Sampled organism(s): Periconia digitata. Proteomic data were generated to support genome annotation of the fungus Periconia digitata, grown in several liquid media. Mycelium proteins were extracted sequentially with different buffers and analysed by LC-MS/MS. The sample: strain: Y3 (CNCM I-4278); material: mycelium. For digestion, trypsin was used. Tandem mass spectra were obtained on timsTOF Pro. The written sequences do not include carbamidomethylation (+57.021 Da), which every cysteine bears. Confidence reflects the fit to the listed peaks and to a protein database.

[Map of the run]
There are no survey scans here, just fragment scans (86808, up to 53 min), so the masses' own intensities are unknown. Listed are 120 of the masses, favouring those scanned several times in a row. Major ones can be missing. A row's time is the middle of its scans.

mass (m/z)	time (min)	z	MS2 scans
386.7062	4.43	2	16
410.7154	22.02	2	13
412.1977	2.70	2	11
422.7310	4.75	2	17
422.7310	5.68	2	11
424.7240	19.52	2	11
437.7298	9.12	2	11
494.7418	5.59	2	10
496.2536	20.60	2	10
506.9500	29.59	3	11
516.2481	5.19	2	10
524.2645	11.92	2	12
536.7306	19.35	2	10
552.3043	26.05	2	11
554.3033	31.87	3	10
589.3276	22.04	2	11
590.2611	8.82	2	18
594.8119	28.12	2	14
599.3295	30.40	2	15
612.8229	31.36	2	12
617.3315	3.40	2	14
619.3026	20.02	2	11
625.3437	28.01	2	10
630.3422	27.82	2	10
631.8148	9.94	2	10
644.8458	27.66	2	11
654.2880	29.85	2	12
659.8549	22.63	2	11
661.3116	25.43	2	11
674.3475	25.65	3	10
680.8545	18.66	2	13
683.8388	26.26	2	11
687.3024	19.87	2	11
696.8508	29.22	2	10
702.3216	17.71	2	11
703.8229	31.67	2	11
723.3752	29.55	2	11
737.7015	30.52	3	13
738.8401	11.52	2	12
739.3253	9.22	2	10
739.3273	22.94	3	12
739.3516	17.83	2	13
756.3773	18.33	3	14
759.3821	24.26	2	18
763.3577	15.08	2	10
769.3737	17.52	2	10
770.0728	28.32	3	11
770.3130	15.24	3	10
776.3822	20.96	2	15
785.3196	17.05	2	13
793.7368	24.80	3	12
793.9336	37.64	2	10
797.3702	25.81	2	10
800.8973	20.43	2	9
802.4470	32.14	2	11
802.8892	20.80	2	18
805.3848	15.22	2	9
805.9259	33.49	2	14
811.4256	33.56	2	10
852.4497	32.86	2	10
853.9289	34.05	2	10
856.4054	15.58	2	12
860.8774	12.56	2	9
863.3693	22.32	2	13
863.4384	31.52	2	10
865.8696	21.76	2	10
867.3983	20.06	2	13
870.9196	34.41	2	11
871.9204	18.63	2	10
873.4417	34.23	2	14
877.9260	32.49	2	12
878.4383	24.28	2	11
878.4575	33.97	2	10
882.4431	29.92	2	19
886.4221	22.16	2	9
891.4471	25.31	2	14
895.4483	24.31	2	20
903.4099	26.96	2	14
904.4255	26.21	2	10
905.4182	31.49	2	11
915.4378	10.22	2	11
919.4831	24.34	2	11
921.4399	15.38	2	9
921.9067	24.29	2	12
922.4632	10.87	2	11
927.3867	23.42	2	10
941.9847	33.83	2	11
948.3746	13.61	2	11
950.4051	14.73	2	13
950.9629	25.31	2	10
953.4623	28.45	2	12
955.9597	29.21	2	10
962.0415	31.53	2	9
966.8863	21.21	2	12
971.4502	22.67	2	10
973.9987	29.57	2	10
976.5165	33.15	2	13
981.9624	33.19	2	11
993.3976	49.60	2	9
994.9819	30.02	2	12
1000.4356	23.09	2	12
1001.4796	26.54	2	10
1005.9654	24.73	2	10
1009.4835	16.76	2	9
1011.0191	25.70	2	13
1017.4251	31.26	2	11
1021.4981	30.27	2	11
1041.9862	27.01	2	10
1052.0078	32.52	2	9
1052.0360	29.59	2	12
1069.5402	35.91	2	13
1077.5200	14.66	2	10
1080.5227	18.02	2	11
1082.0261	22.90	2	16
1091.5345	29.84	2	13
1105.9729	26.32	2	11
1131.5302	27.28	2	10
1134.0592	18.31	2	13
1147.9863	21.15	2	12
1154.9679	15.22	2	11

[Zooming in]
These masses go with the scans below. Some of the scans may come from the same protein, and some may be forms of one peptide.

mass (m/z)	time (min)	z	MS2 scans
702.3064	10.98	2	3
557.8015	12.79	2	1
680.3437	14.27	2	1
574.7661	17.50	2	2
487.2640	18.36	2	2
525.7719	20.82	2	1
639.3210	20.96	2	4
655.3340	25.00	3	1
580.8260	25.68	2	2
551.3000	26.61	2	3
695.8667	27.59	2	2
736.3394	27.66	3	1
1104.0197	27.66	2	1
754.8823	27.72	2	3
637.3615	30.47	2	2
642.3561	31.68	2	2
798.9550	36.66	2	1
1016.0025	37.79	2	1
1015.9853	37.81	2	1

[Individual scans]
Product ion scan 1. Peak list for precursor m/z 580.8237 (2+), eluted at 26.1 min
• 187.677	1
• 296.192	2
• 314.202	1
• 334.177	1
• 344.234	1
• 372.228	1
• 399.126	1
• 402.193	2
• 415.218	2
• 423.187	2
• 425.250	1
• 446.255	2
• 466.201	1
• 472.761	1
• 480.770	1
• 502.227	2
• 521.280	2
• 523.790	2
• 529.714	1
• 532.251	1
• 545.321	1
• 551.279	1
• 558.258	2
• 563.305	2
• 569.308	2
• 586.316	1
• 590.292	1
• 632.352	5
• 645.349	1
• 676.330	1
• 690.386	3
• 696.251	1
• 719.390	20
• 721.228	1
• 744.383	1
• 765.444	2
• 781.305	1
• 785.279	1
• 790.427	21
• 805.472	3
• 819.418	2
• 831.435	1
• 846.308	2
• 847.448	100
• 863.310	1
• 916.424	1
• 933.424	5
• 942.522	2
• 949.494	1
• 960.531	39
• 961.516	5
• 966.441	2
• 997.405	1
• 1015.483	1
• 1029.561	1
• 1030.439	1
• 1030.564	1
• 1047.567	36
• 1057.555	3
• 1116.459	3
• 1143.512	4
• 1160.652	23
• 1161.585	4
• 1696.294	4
Identified fragments: 446.255 is y4, 545.321 is y5, 632.352 is y6, 719.390 is y7, 790.427 is y8, 847.448 is y9, 960.531 is y10, 480.770 is y10++, 1047.567 is y11, 314.202 is b3, 415.218 is y9-H2O++, 942.522 is y10-H2O, 1029.561 is y11-H2O, 296.192 is b3-H2O, 1160.652 is prec, 1030.564 is y11-H2O isotope
Match: ISIGASSVLADK (confidence 99%)

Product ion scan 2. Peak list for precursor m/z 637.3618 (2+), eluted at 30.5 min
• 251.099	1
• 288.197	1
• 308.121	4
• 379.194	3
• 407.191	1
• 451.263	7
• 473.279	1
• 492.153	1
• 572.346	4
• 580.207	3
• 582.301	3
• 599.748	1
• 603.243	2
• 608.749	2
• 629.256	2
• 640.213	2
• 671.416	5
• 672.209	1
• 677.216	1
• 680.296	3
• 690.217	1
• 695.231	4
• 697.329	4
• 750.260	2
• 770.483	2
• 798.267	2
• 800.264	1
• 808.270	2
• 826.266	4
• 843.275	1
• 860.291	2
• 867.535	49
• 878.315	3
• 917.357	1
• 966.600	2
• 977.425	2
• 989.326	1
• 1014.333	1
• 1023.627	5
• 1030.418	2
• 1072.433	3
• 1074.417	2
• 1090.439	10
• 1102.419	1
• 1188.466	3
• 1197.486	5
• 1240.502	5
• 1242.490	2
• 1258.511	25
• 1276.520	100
Identified fragments: 473.279 is y4, 572.346 is y5, 671.416 is y6, 770.483 is y7, 867.535 is y8, 966.600 is y9, 1023.627 is y10, 251.099 is b2, 308.121 is b3, 407.191 is b4, 379.194 is a4
Match: SYGVPVVVAINR (confidence 99%)

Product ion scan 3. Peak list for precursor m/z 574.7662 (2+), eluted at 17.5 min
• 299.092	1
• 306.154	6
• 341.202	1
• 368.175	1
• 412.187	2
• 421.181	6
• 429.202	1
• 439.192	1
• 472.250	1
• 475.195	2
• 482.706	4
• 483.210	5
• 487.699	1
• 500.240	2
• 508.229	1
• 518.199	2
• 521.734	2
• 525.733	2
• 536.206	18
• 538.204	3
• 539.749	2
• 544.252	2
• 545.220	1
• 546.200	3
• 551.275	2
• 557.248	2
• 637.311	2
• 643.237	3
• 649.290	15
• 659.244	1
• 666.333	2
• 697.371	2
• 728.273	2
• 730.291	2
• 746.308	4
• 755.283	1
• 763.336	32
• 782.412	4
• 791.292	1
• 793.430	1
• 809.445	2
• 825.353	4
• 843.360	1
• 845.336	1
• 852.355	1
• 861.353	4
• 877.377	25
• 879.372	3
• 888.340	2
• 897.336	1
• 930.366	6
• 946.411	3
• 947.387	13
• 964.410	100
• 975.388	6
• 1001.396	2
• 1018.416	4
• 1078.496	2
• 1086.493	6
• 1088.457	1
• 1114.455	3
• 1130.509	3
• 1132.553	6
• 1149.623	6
Identified fragments: 306.154 is y2, 421.181 is y3, 536.206 is y4, 649.290 is y5, 763.336 is y6, 877.377 is y7, 439.192 is y7++, 964.410 is y8, 482.706 is y8++, 500.240 is b5, 843.360 is b8, 518.199 is y4-H2O, 746.308 is y6-NH3, 946.411 is y8-H2O, 947.387 is y8-NH3, 483.210 is b5-NH3, 825.353 is b8-H2O, 429.202 is int LSNN
Match: ALSNNLDDMR (confidence 99%)

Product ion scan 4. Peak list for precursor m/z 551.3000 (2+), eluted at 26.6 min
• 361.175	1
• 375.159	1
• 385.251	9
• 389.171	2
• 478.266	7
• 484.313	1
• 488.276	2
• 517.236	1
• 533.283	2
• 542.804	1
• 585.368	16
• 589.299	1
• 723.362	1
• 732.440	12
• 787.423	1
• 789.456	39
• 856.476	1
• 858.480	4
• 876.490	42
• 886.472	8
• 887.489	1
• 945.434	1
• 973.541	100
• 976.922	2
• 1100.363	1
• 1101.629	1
Identified fragments: 385.251 is y3, 585.368 is y5, 732.440 is y6, 789.456 is y7, 876.490 is y8, 973.541 is y9, 517.236 is b6, 858.480 is y8-H2O, 478.266 is y9-H2O++
Match: GAPSGFTVPIR (confidence 99%)

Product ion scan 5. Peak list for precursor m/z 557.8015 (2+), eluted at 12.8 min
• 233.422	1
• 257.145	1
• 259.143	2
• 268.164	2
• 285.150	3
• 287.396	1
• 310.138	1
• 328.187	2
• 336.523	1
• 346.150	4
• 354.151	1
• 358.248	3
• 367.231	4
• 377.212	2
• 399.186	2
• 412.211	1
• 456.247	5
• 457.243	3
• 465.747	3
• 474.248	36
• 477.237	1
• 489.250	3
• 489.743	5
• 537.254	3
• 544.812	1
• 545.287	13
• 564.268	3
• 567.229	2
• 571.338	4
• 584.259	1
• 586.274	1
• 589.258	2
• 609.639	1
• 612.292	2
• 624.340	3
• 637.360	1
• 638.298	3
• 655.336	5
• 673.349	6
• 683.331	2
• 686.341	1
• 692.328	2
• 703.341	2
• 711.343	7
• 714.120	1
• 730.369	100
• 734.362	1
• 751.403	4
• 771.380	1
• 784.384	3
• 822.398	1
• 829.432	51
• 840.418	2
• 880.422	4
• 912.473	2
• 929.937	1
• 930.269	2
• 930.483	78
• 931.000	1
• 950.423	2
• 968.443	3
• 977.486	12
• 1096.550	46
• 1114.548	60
Identified fragments: 474.248 is y4, 545.287 is y5, 673.349 is y6, 730.369 is y7, 829.432 is y8, 930.483 is y9, 465.747 is y9++, 456.247 is y4-H2O, 655.336 is y6-H2O, 912.473 is y9-H2O, 457.243 is y9-NH3++, 268.164 is b3-H2O, 367.231 is b4-H2O, 624.340 is b7-NH3, 399.186 is int APTE
Match: AITVGQAPTEK (confidence 99%)

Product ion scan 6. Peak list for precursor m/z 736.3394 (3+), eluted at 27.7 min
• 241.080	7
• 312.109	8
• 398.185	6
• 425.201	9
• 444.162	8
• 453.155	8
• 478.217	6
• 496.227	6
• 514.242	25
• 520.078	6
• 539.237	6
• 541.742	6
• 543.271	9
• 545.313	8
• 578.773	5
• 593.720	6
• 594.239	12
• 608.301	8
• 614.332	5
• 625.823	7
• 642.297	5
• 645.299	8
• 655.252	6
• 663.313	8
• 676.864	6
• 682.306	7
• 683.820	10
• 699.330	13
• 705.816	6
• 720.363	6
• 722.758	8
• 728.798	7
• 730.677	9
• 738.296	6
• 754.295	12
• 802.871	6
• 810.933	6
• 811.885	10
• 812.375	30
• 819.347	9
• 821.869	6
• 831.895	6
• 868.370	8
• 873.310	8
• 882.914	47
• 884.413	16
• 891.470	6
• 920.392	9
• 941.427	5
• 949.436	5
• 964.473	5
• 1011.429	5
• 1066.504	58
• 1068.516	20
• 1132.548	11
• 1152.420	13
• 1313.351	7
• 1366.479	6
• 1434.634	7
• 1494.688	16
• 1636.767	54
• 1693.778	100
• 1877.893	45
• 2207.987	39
Identified fragments: 1066.504 is y10, 625.823 is y12++, 1494.688 is y14, 811.885 is y16++, 1693.778 is y17, 882.914 is y18++, 1877.893 is y19, 514.242 is b5, 642.297 is b7, 802.871 is y16-H2O++, 241.080 is b2-H2O, 425.201 is b4-H2O, 730.677 is prec-NH3+++
Match: EEALAAGAEDAIPANHWAEGGK (confidence 90%)

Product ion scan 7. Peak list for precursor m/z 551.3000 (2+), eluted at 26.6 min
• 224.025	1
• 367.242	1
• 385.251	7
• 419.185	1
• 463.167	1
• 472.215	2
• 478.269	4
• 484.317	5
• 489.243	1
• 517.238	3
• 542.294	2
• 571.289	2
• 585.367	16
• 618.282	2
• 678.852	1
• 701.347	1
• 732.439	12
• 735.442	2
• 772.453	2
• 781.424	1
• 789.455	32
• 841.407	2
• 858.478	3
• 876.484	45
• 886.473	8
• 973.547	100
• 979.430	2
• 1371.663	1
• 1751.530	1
The same precursor as scan 4 and at about the same time. Recurring here: that scan's b6, y3, y5, y6, y7, y8 and y9.
Identified fragments: 385.251 is y3, 484.317 is y4, 585.367 is y5, 732.439 is y6, 789.455 is y7, 876.484 is y8, 973.547 is y9, 517.238 is b6, 618.282 is b7, 367.242 is y3-H2O, 858.478 is y8-H2O, 478.269 is y9-H2O++, 489.243 is a6, 542.294 is prec-H2O++
Match: GAPSGFTVPIR (confidence 99%)

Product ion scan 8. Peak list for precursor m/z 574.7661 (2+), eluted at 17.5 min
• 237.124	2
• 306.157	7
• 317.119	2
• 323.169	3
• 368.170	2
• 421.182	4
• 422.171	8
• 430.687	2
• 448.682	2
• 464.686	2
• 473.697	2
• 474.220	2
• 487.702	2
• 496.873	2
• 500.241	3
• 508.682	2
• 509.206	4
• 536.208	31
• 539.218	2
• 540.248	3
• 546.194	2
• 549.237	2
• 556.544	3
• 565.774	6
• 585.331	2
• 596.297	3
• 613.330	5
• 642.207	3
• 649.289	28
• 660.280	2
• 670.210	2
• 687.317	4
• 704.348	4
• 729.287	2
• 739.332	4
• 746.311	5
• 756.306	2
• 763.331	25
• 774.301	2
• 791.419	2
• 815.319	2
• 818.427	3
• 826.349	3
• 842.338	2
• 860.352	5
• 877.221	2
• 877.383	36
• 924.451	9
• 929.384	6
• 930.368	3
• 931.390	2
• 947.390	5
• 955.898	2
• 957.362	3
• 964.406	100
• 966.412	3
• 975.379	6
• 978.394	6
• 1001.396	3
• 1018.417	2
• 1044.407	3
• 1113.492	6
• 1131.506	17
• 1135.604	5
The same precursor as scan 3 and at about the same time. The peaks in common include that scan's b5, y2, y3, y4, y5, y6, y7 and y8.
Identified fragments: 306.157 is y2, 421.182 is y3, 536.208 is y4, 649.289 is y5, 763.331 is y6, 877.383 is y7, 964.406 is y8, 500.241 is b5, 613.330 is b6, 746.311 is y6-NH3, 860.352 is y7-NH3, 947.390 is y8-NH3, 473.697 is y8-H2O++, 596.297 is b6-NH3, 826.349 is b8-NH3, 585.331 is a6
Match: ALSNNLDDMR (confidence 99%)

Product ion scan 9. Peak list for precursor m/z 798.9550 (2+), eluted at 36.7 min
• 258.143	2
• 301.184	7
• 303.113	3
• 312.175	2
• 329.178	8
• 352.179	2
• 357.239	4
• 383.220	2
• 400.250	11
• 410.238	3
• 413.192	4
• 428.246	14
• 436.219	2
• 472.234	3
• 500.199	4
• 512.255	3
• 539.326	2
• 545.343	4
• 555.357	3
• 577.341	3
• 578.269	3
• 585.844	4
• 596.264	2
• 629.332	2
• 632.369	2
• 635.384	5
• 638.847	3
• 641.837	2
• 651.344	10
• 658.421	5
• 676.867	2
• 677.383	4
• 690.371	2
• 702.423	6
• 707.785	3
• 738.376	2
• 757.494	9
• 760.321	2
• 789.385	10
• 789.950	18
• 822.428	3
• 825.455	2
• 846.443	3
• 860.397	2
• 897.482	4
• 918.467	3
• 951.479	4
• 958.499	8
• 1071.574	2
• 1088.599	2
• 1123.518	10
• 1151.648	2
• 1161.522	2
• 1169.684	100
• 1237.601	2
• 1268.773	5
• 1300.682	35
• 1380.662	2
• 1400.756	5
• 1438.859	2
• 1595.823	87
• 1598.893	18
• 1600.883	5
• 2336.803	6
Identified fragments: 545.343 is y5, 658.421 is y6, 757.494 is y7, 1169.684 is y11, 1268.773 is y12, 1438.859 is y14, 329.178 is b4, 428.246 is b5, 1151.648 is b12, 410.238 is b5-H2O, 822.428 is b9-H2O, 301.184 is a4, 789.950 is prec-H2O++, 258.143 is int SGL
Match: ASGLVPDTVVIVATVR (confidence 90%)

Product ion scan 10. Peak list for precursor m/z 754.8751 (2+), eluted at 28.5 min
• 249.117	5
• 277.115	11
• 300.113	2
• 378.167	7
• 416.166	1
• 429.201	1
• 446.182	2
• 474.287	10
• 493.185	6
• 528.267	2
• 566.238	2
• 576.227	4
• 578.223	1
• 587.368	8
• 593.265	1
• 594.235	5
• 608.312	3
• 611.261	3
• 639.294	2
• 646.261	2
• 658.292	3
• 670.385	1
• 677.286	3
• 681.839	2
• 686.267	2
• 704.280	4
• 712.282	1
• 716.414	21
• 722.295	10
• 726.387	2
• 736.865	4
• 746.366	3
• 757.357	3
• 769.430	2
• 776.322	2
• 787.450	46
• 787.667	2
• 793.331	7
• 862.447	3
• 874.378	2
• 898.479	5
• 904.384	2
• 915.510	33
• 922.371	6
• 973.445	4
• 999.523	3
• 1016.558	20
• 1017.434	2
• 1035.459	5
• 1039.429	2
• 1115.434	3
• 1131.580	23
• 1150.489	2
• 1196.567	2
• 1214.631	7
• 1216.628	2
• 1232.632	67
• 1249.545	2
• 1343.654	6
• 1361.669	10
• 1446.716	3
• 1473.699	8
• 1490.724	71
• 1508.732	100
Identified fragments: 474.287 is y4, 587.368 is y5, 716.414 is y6, 787.450 is y7, 915.510 is y8, 1016.558 is y9, 1131.580 is y10, 1232.632 is y11, 1361.669 is y12, 277.115 is b2, 378.167 is b3, 493.185 is b4, 594.235 is b5, 722.295 is b6, 793.331 is b7, 922.371 is b8, 1035.459 is b9, 1150.489 is b10, 1249.545 is b11, 769.430 is y7-H2O, 898.479 is y8-NH3, 999.523 is y9-NH3, 1214.631 is y11-H2O, 608.312 is y11-NH3++, 1343.654 is y12-H2O, 576.227 is b5-H2O, 704.280 is b6-H2O, 1017.434 is b9-H2O, 249.117 is a2, 566.238 is a5, 746.366 is prec-NH3++, 1508.732 is prec, 446.182 is int TDTQ
Match: FETDTQAEIDVIK (confidence 99%)

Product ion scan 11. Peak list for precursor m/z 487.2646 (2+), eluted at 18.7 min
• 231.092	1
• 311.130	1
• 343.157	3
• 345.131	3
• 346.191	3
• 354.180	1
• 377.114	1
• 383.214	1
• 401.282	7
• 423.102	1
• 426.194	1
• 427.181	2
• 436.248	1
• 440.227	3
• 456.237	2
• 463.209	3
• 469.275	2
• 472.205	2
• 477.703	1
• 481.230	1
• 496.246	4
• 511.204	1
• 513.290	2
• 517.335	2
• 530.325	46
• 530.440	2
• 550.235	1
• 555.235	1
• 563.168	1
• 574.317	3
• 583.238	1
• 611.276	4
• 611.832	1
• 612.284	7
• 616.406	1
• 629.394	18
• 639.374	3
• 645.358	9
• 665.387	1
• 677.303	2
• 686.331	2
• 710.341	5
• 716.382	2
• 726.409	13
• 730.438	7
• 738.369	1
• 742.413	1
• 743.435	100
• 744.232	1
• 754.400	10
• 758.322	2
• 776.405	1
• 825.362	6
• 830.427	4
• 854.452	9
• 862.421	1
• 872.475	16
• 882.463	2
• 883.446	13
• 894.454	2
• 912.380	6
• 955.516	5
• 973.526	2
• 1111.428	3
Identified fragments: 401.282 is y3, 530.325 is y4, 629.394 is y5, 743.435 is y6, 872.475 is y7, 231.092 is b2, 686.331 is b6, 726.409 is y6-NH3, 426.194 is b4-H2O, 427.181 is b4-NH3, 555.235 is b5-H2O, 973.526 is prec, 343.157 is int ENV
Match: TENVELLR (confidence 99%)

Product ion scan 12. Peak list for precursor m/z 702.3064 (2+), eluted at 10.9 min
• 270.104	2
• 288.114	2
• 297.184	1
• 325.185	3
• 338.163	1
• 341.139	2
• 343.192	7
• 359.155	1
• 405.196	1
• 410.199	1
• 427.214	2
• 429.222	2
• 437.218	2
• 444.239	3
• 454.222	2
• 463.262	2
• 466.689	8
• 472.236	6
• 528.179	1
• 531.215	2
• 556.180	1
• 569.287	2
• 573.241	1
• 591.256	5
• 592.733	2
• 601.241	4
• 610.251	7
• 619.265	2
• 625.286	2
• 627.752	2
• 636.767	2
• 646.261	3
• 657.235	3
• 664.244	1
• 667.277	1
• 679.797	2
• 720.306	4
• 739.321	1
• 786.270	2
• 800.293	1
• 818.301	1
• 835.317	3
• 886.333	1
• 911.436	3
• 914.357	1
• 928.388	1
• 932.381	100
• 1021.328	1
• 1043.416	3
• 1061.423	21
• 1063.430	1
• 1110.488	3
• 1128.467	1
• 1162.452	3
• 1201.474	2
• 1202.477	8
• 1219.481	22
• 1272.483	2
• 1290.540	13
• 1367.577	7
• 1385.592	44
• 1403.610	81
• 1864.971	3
Identified fragments: 405.196 is y3, 591.256 is y5, 720.306 is y6, 835.317 is y7, 932.381 is y8, 466.689 is y8++, 1061.423 is y9, 531.215 is y9++, 1162.452 is y10, 1219.481 is y11, 610.251 is y11++, 1290.540 is y12, 343.192 is b4, 472.236 is b5, 569.287 is b6, 928.388 is b9, 1128.467 is b11, 573.241 is y5-H2O, 818.301 is y7-NH3, 914.357 is y8-H2O, 1043.416 is y9-H2O, 1201.474 is y11-H2O, 1202.477 is y11-NH3, 601.241 is y11-H2O++, 636.767 is y12-H2O++, 325.185 is b4-H2O, 454.222 is b5-H2O, 1403.610 is prec, 359.155 is int AGTE, 657.235 is int PDEDAE
Match: LAGTEPDEDAEEK (confidence 99%)

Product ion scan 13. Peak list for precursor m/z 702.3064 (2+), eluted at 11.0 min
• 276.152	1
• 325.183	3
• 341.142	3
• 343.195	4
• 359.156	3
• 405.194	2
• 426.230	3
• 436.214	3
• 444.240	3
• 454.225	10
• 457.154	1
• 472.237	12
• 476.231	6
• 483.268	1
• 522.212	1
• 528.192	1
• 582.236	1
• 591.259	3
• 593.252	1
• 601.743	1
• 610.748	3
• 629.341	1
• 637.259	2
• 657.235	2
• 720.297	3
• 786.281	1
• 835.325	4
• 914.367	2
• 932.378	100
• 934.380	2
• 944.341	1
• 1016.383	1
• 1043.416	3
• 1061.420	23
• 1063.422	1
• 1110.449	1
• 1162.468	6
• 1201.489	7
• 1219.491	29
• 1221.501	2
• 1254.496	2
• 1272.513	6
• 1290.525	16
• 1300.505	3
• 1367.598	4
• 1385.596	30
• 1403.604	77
The same precursor as scan 12 and at about the same time. Shared peaks include scan 12's y5, y6, y7, y8, y9, y10, y11 and y12.
Identified fragments: 276.152 is y2, 405.194 is y3, 476.231 is y4, 591.259 is y5, 720.297 is y6, 835.325 is y7, 932.378 is y8, 1061.420 is y9, 1162.468 is y10, 1219.491 is y11, 1290.525 is y12, 343.195 is b4, 472.237 is b5, 914.367 is y8-H2O, 1043.416 is y9-H2O, 522.212 is y9-H2O++, 1272.513 is y12-H2O, 637.259 is y12-NH3++, 325.183 is b4-H2O, 454.225 is b5-H2O, 1110.449 is b11-H2O, 444.240 is a5, 1403.604 is prec, 359.156 is int AGTE, 457.154 is int PDED, 528.192 is int PDEDA, 657.235 is int PDEDAE
Match: LAGTEPDEDAEEK (confidence 99%)

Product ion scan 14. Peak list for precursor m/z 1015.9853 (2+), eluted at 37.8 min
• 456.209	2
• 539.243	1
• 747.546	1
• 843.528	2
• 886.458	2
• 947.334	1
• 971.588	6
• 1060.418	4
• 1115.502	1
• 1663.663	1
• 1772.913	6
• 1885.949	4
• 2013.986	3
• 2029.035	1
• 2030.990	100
Identified fragments: 843.528 is y9, 971.588 is y11, 886.458 is y18++, 456.209 is b5, 947.334 is b9, 1060.418 is b10, 539.243 is b6-H2O, 2030.990 is prec
Match: SGDPVTCDDIGAGGALTALLK (confidence 90%)

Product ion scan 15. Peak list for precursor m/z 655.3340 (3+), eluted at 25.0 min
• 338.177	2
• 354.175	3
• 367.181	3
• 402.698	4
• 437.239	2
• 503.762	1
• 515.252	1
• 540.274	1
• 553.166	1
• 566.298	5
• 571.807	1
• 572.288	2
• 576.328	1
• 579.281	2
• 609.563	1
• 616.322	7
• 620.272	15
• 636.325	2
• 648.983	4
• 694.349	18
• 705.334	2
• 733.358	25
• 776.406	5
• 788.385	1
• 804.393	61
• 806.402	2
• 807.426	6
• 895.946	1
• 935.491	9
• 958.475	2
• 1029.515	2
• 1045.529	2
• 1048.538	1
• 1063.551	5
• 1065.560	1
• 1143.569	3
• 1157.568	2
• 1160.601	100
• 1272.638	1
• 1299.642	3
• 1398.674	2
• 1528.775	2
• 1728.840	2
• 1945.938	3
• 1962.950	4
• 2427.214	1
Identified fragments: 338.177 is y2, 566.298 is y4, 694.349 is y5, 807.426 is y6, 935.491 is y7, 503.762 is y8++, 1063.551 is y9, 1160.601 is y10, 616.322 is y11++, 620.272 is b7, 733.358 is b8, 367.181 is b8++, 804.393 is b9, 402.698 is b9++, 958.475 is b11, 1029.515 is b12, 515.252 is b12++, 1157.568 is b13, 579.281 is b13++, 1045.529 is y9-H2O, 1143.569 is y10-NH3, 571.807 is y10-H2O++, 572.288 is y10-NH3++, 354.175 is int PGAQ
Match: VHGGGPDIAPGAQLQEVYR (confidence 99%)

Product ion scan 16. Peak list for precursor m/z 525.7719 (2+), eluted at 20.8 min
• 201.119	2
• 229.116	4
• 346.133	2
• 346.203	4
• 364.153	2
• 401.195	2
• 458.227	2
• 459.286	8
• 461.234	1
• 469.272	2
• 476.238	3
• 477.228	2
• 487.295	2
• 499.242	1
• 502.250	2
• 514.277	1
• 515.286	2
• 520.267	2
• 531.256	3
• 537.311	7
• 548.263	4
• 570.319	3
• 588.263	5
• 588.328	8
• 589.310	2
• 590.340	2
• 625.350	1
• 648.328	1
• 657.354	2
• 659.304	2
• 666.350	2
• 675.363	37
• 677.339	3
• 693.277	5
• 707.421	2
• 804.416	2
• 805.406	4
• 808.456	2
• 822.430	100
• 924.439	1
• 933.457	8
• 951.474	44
Identified fragments: 346.203 is y3, 459.286 is y4, 588.328 is y5, 675.363 is y6, 822.430 is y7, 951.474 is y8, 476.238 is y8++, 229.116 is b2, 570.319 is y5-H2O, 657.354 is y6-H2O, 804.416 is y7-H2O, 805.406 is y7-NH3, 933.457 is y8-H2O, 201.119 is a2, 477.228 is int FSEL
Match: VEFSELAQK (confidence 99%)

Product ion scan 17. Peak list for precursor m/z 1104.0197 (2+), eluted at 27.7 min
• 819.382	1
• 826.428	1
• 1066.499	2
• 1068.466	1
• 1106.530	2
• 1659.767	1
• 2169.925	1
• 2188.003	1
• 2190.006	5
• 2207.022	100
Identified fragments: 1066.499 is y10
Match: EEALAAGAEDAIPANHWAEGGK (confidence 60%) / something unlisted (confidence 40%)

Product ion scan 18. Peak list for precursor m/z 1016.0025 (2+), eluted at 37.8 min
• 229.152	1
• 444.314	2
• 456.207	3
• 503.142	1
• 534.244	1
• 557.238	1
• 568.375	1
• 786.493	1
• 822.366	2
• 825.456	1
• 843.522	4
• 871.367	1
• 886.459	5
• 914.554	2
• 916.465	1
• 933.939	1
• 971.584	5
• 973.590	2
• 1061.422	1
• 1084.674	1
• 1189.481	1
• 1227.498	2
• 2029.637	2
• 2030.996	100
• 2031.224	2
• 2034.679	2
The same precursor as scan 14 and at about the same time. Shared peaks include scan 14's b5, y9, y11 and y18++.
Identified fragments: 444.314 is y4, 786.493 is y8, 843.522 is y9, 914.554 is y10, 971.584 is y11, 1084.674 is y12, 886.459 is y18++, 456.207 is b5, 1227.498 is b13-H2O, 2030.996 is prec
Match: SGDPVTCDDIGAGGALTALLK (confidence 90%)

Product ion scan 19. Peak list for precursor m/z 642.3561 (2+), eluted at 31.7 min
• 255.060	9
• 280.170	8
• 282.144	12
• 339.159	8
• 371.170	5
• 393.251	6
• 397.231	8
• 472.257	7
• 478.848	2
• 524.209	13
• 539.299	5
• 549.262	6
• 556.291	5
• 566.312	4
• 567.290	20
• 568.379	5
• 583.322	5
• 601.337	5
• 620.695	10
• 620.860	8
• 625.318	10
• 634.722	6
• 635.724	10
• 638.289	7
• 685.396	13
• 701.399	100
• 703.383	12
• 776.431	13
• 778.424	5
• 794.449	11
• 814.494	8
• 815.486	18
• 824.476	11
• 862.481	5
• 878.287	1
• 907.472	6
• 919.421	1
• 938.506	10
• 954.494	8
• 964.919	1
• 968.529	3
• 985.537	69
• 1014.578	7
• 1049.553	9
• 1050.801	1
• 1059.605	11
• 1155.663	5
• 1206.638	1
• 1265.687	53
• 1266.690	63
Identified fragments: 701.399 is y6, 814.494 is y7, 985.537 is y9, 1155.663 is y11, 583.322 is b6, 968.529 is y9-NH3, 282.144 is b3-NH3, 776.431 is b8-NH3, 1049.553 is b10-NH3
Match: QGLGNLPICIAK (confidence 90%)

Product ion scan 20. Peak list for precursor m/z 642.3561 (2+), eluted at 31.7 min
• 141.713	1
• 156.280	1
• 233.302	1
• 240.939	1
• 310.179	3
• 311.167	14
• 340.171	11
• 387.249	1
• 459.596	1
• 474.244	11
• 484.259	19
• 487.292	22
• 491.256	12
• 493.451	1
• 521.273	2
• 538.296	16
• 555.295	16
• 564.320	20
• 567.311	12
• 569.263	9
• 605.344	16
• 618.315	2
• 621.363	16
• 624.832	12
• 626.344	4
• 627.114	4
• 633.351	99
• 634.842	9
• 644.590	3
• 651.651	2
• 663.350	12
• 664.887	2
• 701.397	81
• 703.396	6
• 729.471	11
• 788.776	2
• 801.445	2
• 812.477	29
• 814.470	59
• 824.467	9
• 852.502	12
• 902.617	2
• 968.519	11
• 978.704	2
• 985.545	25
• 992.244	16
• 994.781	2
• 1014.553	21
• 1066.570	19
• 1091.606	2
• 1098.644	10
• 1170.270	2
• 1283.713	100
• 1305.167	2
Identified fragments: 491.256 is y4, 701.397 is y6, 814.470 is y7, 985.545 is y9, 1098.644 is y10, 1066.570 is b10, 474.244 is y4-NH3, 968.519 is y9-NH3, 663.350 is b7-NH3, 633.351 is prec-H2O++, 1283.713 is prec, 484.259 is int LPIC, 555.295 is int PICIA
Match: QGLGNLPICIAK (confidence 98%)

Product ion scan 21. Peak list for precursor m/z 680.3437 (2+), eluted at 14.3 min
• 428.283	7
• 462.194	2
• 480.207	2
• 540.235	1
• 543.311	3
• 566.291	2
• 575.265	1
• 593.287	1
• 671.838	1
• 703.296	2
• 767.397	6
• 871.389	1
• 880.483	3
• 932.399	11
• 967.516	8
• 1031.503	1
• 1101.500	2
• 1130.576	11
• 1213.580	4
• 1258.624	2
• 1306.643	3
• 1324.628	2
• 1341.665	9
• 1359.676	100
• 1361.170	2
Identified fragments: 428.283 is y4, 543.311 is y5, 767.397 is y7, 880.483 is y8, 967.516 is y9, 1130.576 is y10, 1258.624 is y11, 480.207 is b4, 593.287 is b5, 932.399 is b8, 1213.580 is b11, 462.194 is b4-H2O, 671.838 is prec-NH3++, 1359.676 is prec
Match: TQYSLSHDPALK (confidence 99%)

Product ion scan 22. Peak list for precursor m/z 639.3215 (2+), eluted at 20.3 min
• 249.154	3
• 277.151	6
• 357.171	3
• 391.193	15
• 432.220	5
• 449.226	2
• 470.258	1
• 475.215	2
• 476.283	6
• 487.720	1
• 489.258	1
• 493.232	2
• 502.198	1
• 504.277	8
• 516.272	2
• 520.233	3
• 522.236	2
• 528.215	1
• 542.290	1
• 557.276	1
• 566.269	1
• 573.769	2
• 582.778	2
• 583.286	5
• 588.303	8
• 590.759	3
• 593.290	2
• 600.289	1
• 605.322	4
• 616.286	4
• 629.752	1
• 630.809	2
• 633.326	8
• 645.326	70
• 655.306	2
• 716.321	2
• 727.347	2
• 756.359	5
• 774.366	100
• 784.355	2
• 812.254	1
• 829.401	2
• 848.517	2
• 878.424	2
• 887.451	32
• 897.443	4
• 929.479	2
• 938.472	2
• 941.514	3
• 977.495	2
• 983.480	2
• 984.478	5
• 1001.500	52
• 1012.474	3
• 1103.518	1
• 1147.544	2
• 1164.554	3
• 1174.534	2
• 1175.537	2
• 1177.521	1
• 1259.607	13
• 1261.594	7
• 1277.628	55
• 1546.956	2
Identified fragments: 432.220 is y3, 588.303 is y5, 645.326 is y6, 774.366 is y7, 887.451 is y8, 1001.500 is y9, 1164.554 is y10, 582.778 is y10++, 277.151 is b2, 391.193 is b3, 504.277 is b4, 633.326 is b5, 1103.518 is b10, 756.359 is y7-H2O, 983.480 is y9-H2O, 984.478 is y9-NH3, 1147.544 is y10-NH3, 573.769 is y10-H2O++, 616.286 is b5-NH3, 829.401 is b8-NH3, 249.154 is a2, 476.283 is a4, 605.322 is a5, 630.809 is prec-NH3++, 1277.628 is prec, 357.171 is int NLE, 520.233 is int YNLE
Match: LYNLEGGVQER (confidence 99%)

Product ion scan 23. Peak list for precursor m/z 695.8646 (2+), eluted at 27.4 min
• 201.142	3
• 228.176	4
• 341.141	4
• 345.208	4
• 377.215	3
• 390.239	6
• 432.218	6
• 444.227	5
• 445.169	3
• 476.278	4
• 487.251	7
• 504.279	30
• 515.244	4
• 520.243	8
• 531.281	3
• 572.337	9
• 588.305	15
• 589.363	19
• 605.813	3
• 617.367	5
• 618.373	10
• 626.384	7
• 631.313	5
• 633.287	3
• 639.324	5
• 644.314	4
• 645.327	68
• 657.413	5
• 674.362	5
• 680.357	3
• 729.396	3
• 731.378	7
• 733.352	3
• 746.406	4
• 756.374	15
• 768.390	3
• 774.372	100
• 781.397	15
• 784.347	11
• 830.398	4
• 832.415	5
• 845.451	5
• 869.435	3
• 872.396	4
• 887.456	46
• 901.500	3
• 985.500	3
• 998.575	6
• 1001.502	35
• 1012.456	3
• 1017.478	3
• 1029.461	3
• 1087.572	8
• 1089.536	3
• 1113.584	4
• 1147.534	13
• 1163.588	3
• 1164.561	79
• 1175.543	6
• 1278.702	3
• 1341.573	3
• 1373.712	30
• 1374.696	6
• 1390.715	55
Compared with scan 22, this peptide measures about 113.09 Da heavier. Shared peaks include scan 22's y3, y5, y6, y7, y8, y9 and y10. Shifted by that mass, divided by the ion's charge: that scan's b2 to 390.239 (b3 here), b3 to 504.279 (b4 here), b4 to 617.367 (b5 here), b5 to 746.406 (b6 here), y10++ to 639.324 (y11++ here).
Identified fragments: 432.218 is y3, 531.281 is y4, 588.305 is y5, 645.327 is y6, 774.372 is y7, 887.456 is y8, 444.227 is y8++, 1001.502 is y9, 1164.561 is y10, 639.324 is y11++, 390.239 is b3, 504.279 is b4, 617.367 is b5, 746.406 is b6, 1087.572 is b10, 869.435 is y8-H2O, 1147.534 is y10-NH3, 487.251 is b4-NH3
Match: LLYNLEGGVQER (confidence 99%)

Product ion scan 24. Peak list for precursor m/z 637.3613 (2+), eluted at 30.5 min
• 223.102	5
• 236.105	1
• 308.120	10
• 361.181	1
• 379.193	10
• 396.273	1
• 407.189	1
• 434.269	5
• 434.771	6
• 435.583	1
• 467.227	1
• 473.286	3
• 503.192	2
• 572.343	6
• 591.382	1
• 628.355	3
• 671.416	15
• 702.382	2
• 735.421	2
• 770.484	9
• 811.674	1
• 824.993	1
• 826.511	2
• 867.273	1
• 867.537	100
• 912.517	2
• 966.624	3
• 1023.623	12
Same precursor as scan 2 and at about the same time. Recurring here: that scan's b3, b4, y4, y5, y6, y7, y8 and y10.
Identified fragments: 473.286 is y4, 572.343 is y5, 671.416 is y6, 770.484 is y7, 867.537 is y8, 434.269 is y8++, 966.624 is y9, 1023.623 is y10, 308.120 is b3, 407.189 is b4, 702.382 is b7, 223.102 is a2, 379.193 is a4, 628.355 is prec-H2O++
Match: SYGVPVVVAINR (confidence 99%)

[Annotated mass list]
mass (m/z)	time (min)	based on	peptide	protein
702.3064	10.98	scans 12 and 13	LAGTEPDEDAEEK	C-1-tetrahydrofolate synthase, cytoplasmic (A0A9W4UXH0)
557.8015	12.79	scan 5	AITVGQAPTEK	C-1-tetrahydrofolate synthase, cytoplasmic (A0A9W4UXH0)
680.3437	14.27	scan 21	TQYSLSHDPALK	C-1-tetrahydrofolate synthase, cytoplasmic (A0A9W4UXH0)
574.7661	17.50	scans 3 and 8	ALSNNLDDMR	C-1-tetrahydrofolate synthase, cytoplasmic (A0A9W4UXH0)
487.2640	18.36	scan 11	TENVELLR	C-1-tetrahydrofolate synthase, cytoplasmic (A0A9W4UXH0)
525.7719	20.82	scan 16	VEFSELAQK	C-1-tetrahydrofolate synthase, cytoplasmic (A0A9W4UXH0)
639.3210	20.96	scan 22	LYNLEGGVQER	C-1-tetrahydrofolate synthase, cytoplasmic (A0A9W4UXH0)
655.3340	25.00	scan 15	VHGGGPDIAPGAQLQEVYR	C-1-tetrahydrofolate synthase, cytoplasmic (A0A9W4UXH0)
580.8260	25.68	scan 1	ISIGASSVLADK	C-1-tetrahydrofolate synthase, cytoplasmic (A0A9W4UXH0)
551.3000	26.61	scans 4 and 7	GAPSGFTVPIR	C-1-tetrahydrofolate synthase, cytoplasmic (A0A9W4UXH0)
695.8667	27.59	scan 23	LLYNLEGGVQER	C-1-tetrahydrofolate synthase, cytoplasmic (A0A9W4UXH0)
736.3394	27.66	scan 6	EEALAAGAEDAIPANHWAEGGK	C-1-tetrahydrofolate synthase, cytoplasmic (A0A9W4UXH0)
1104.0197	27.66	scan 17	EEALAAGAEDAIPANHWAEGGK (uncertain)	C-1-tetrahydrofolate synthase, cytoplasmic (A0A9W4UXH0), if the peptide is right
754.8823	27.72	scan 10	FETDTQAEIDVIK	C-1-tetrahydrofolate synthase, cytoplasmic (A0A9W4UXH0)
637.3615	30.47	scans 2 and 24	SYGVPVVVAINR	C-1-tetrahydrofolate synthase, cytoplasmic (A0A9W4UXH0)
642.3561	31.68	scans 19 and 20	QGLGNLPICIAK	C-1-tetrahydrofolate synthase, cytoplasmic (A0A9W4UXH0)
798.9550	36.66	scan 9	ASGLVPDTVVIVATVR	C-1-tetrahydrofolate synthase, cytoplasmic (A0A9W4UXH0)
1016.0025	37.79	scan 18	SGDPVTCDDIGAGGALTALLK	C-1-tetrahydrofolate synthase, cytoplasmic (A0A9W4UXH0)
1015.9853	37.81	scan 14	SGDPVTCDDIGAGGALTALLK	C-1-tetrahydrofolate synthase, cytoplasmic (A0A9W4UXH0)

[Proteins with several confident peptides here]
- Scans 1, 2, 3, 4, 5, 6, 7, 8, 9, 10, 11, 12, 13, 14, 15, 16, 18, 19, 20, 21, 22, 23 and 24: 17 peptides of C-1-tetrahydrofolate synthase, cytoplasmic (PDIGIT_LOCUS15398, A0A9W4UXH0). These scans cover residues 616-626, 647-656, 669-689, 715-726, 731-743, 769-784, 788-814, 829-875, 897-908, 922-930 and 938-972 of its 1018 residues. Scan 17 may belong here too.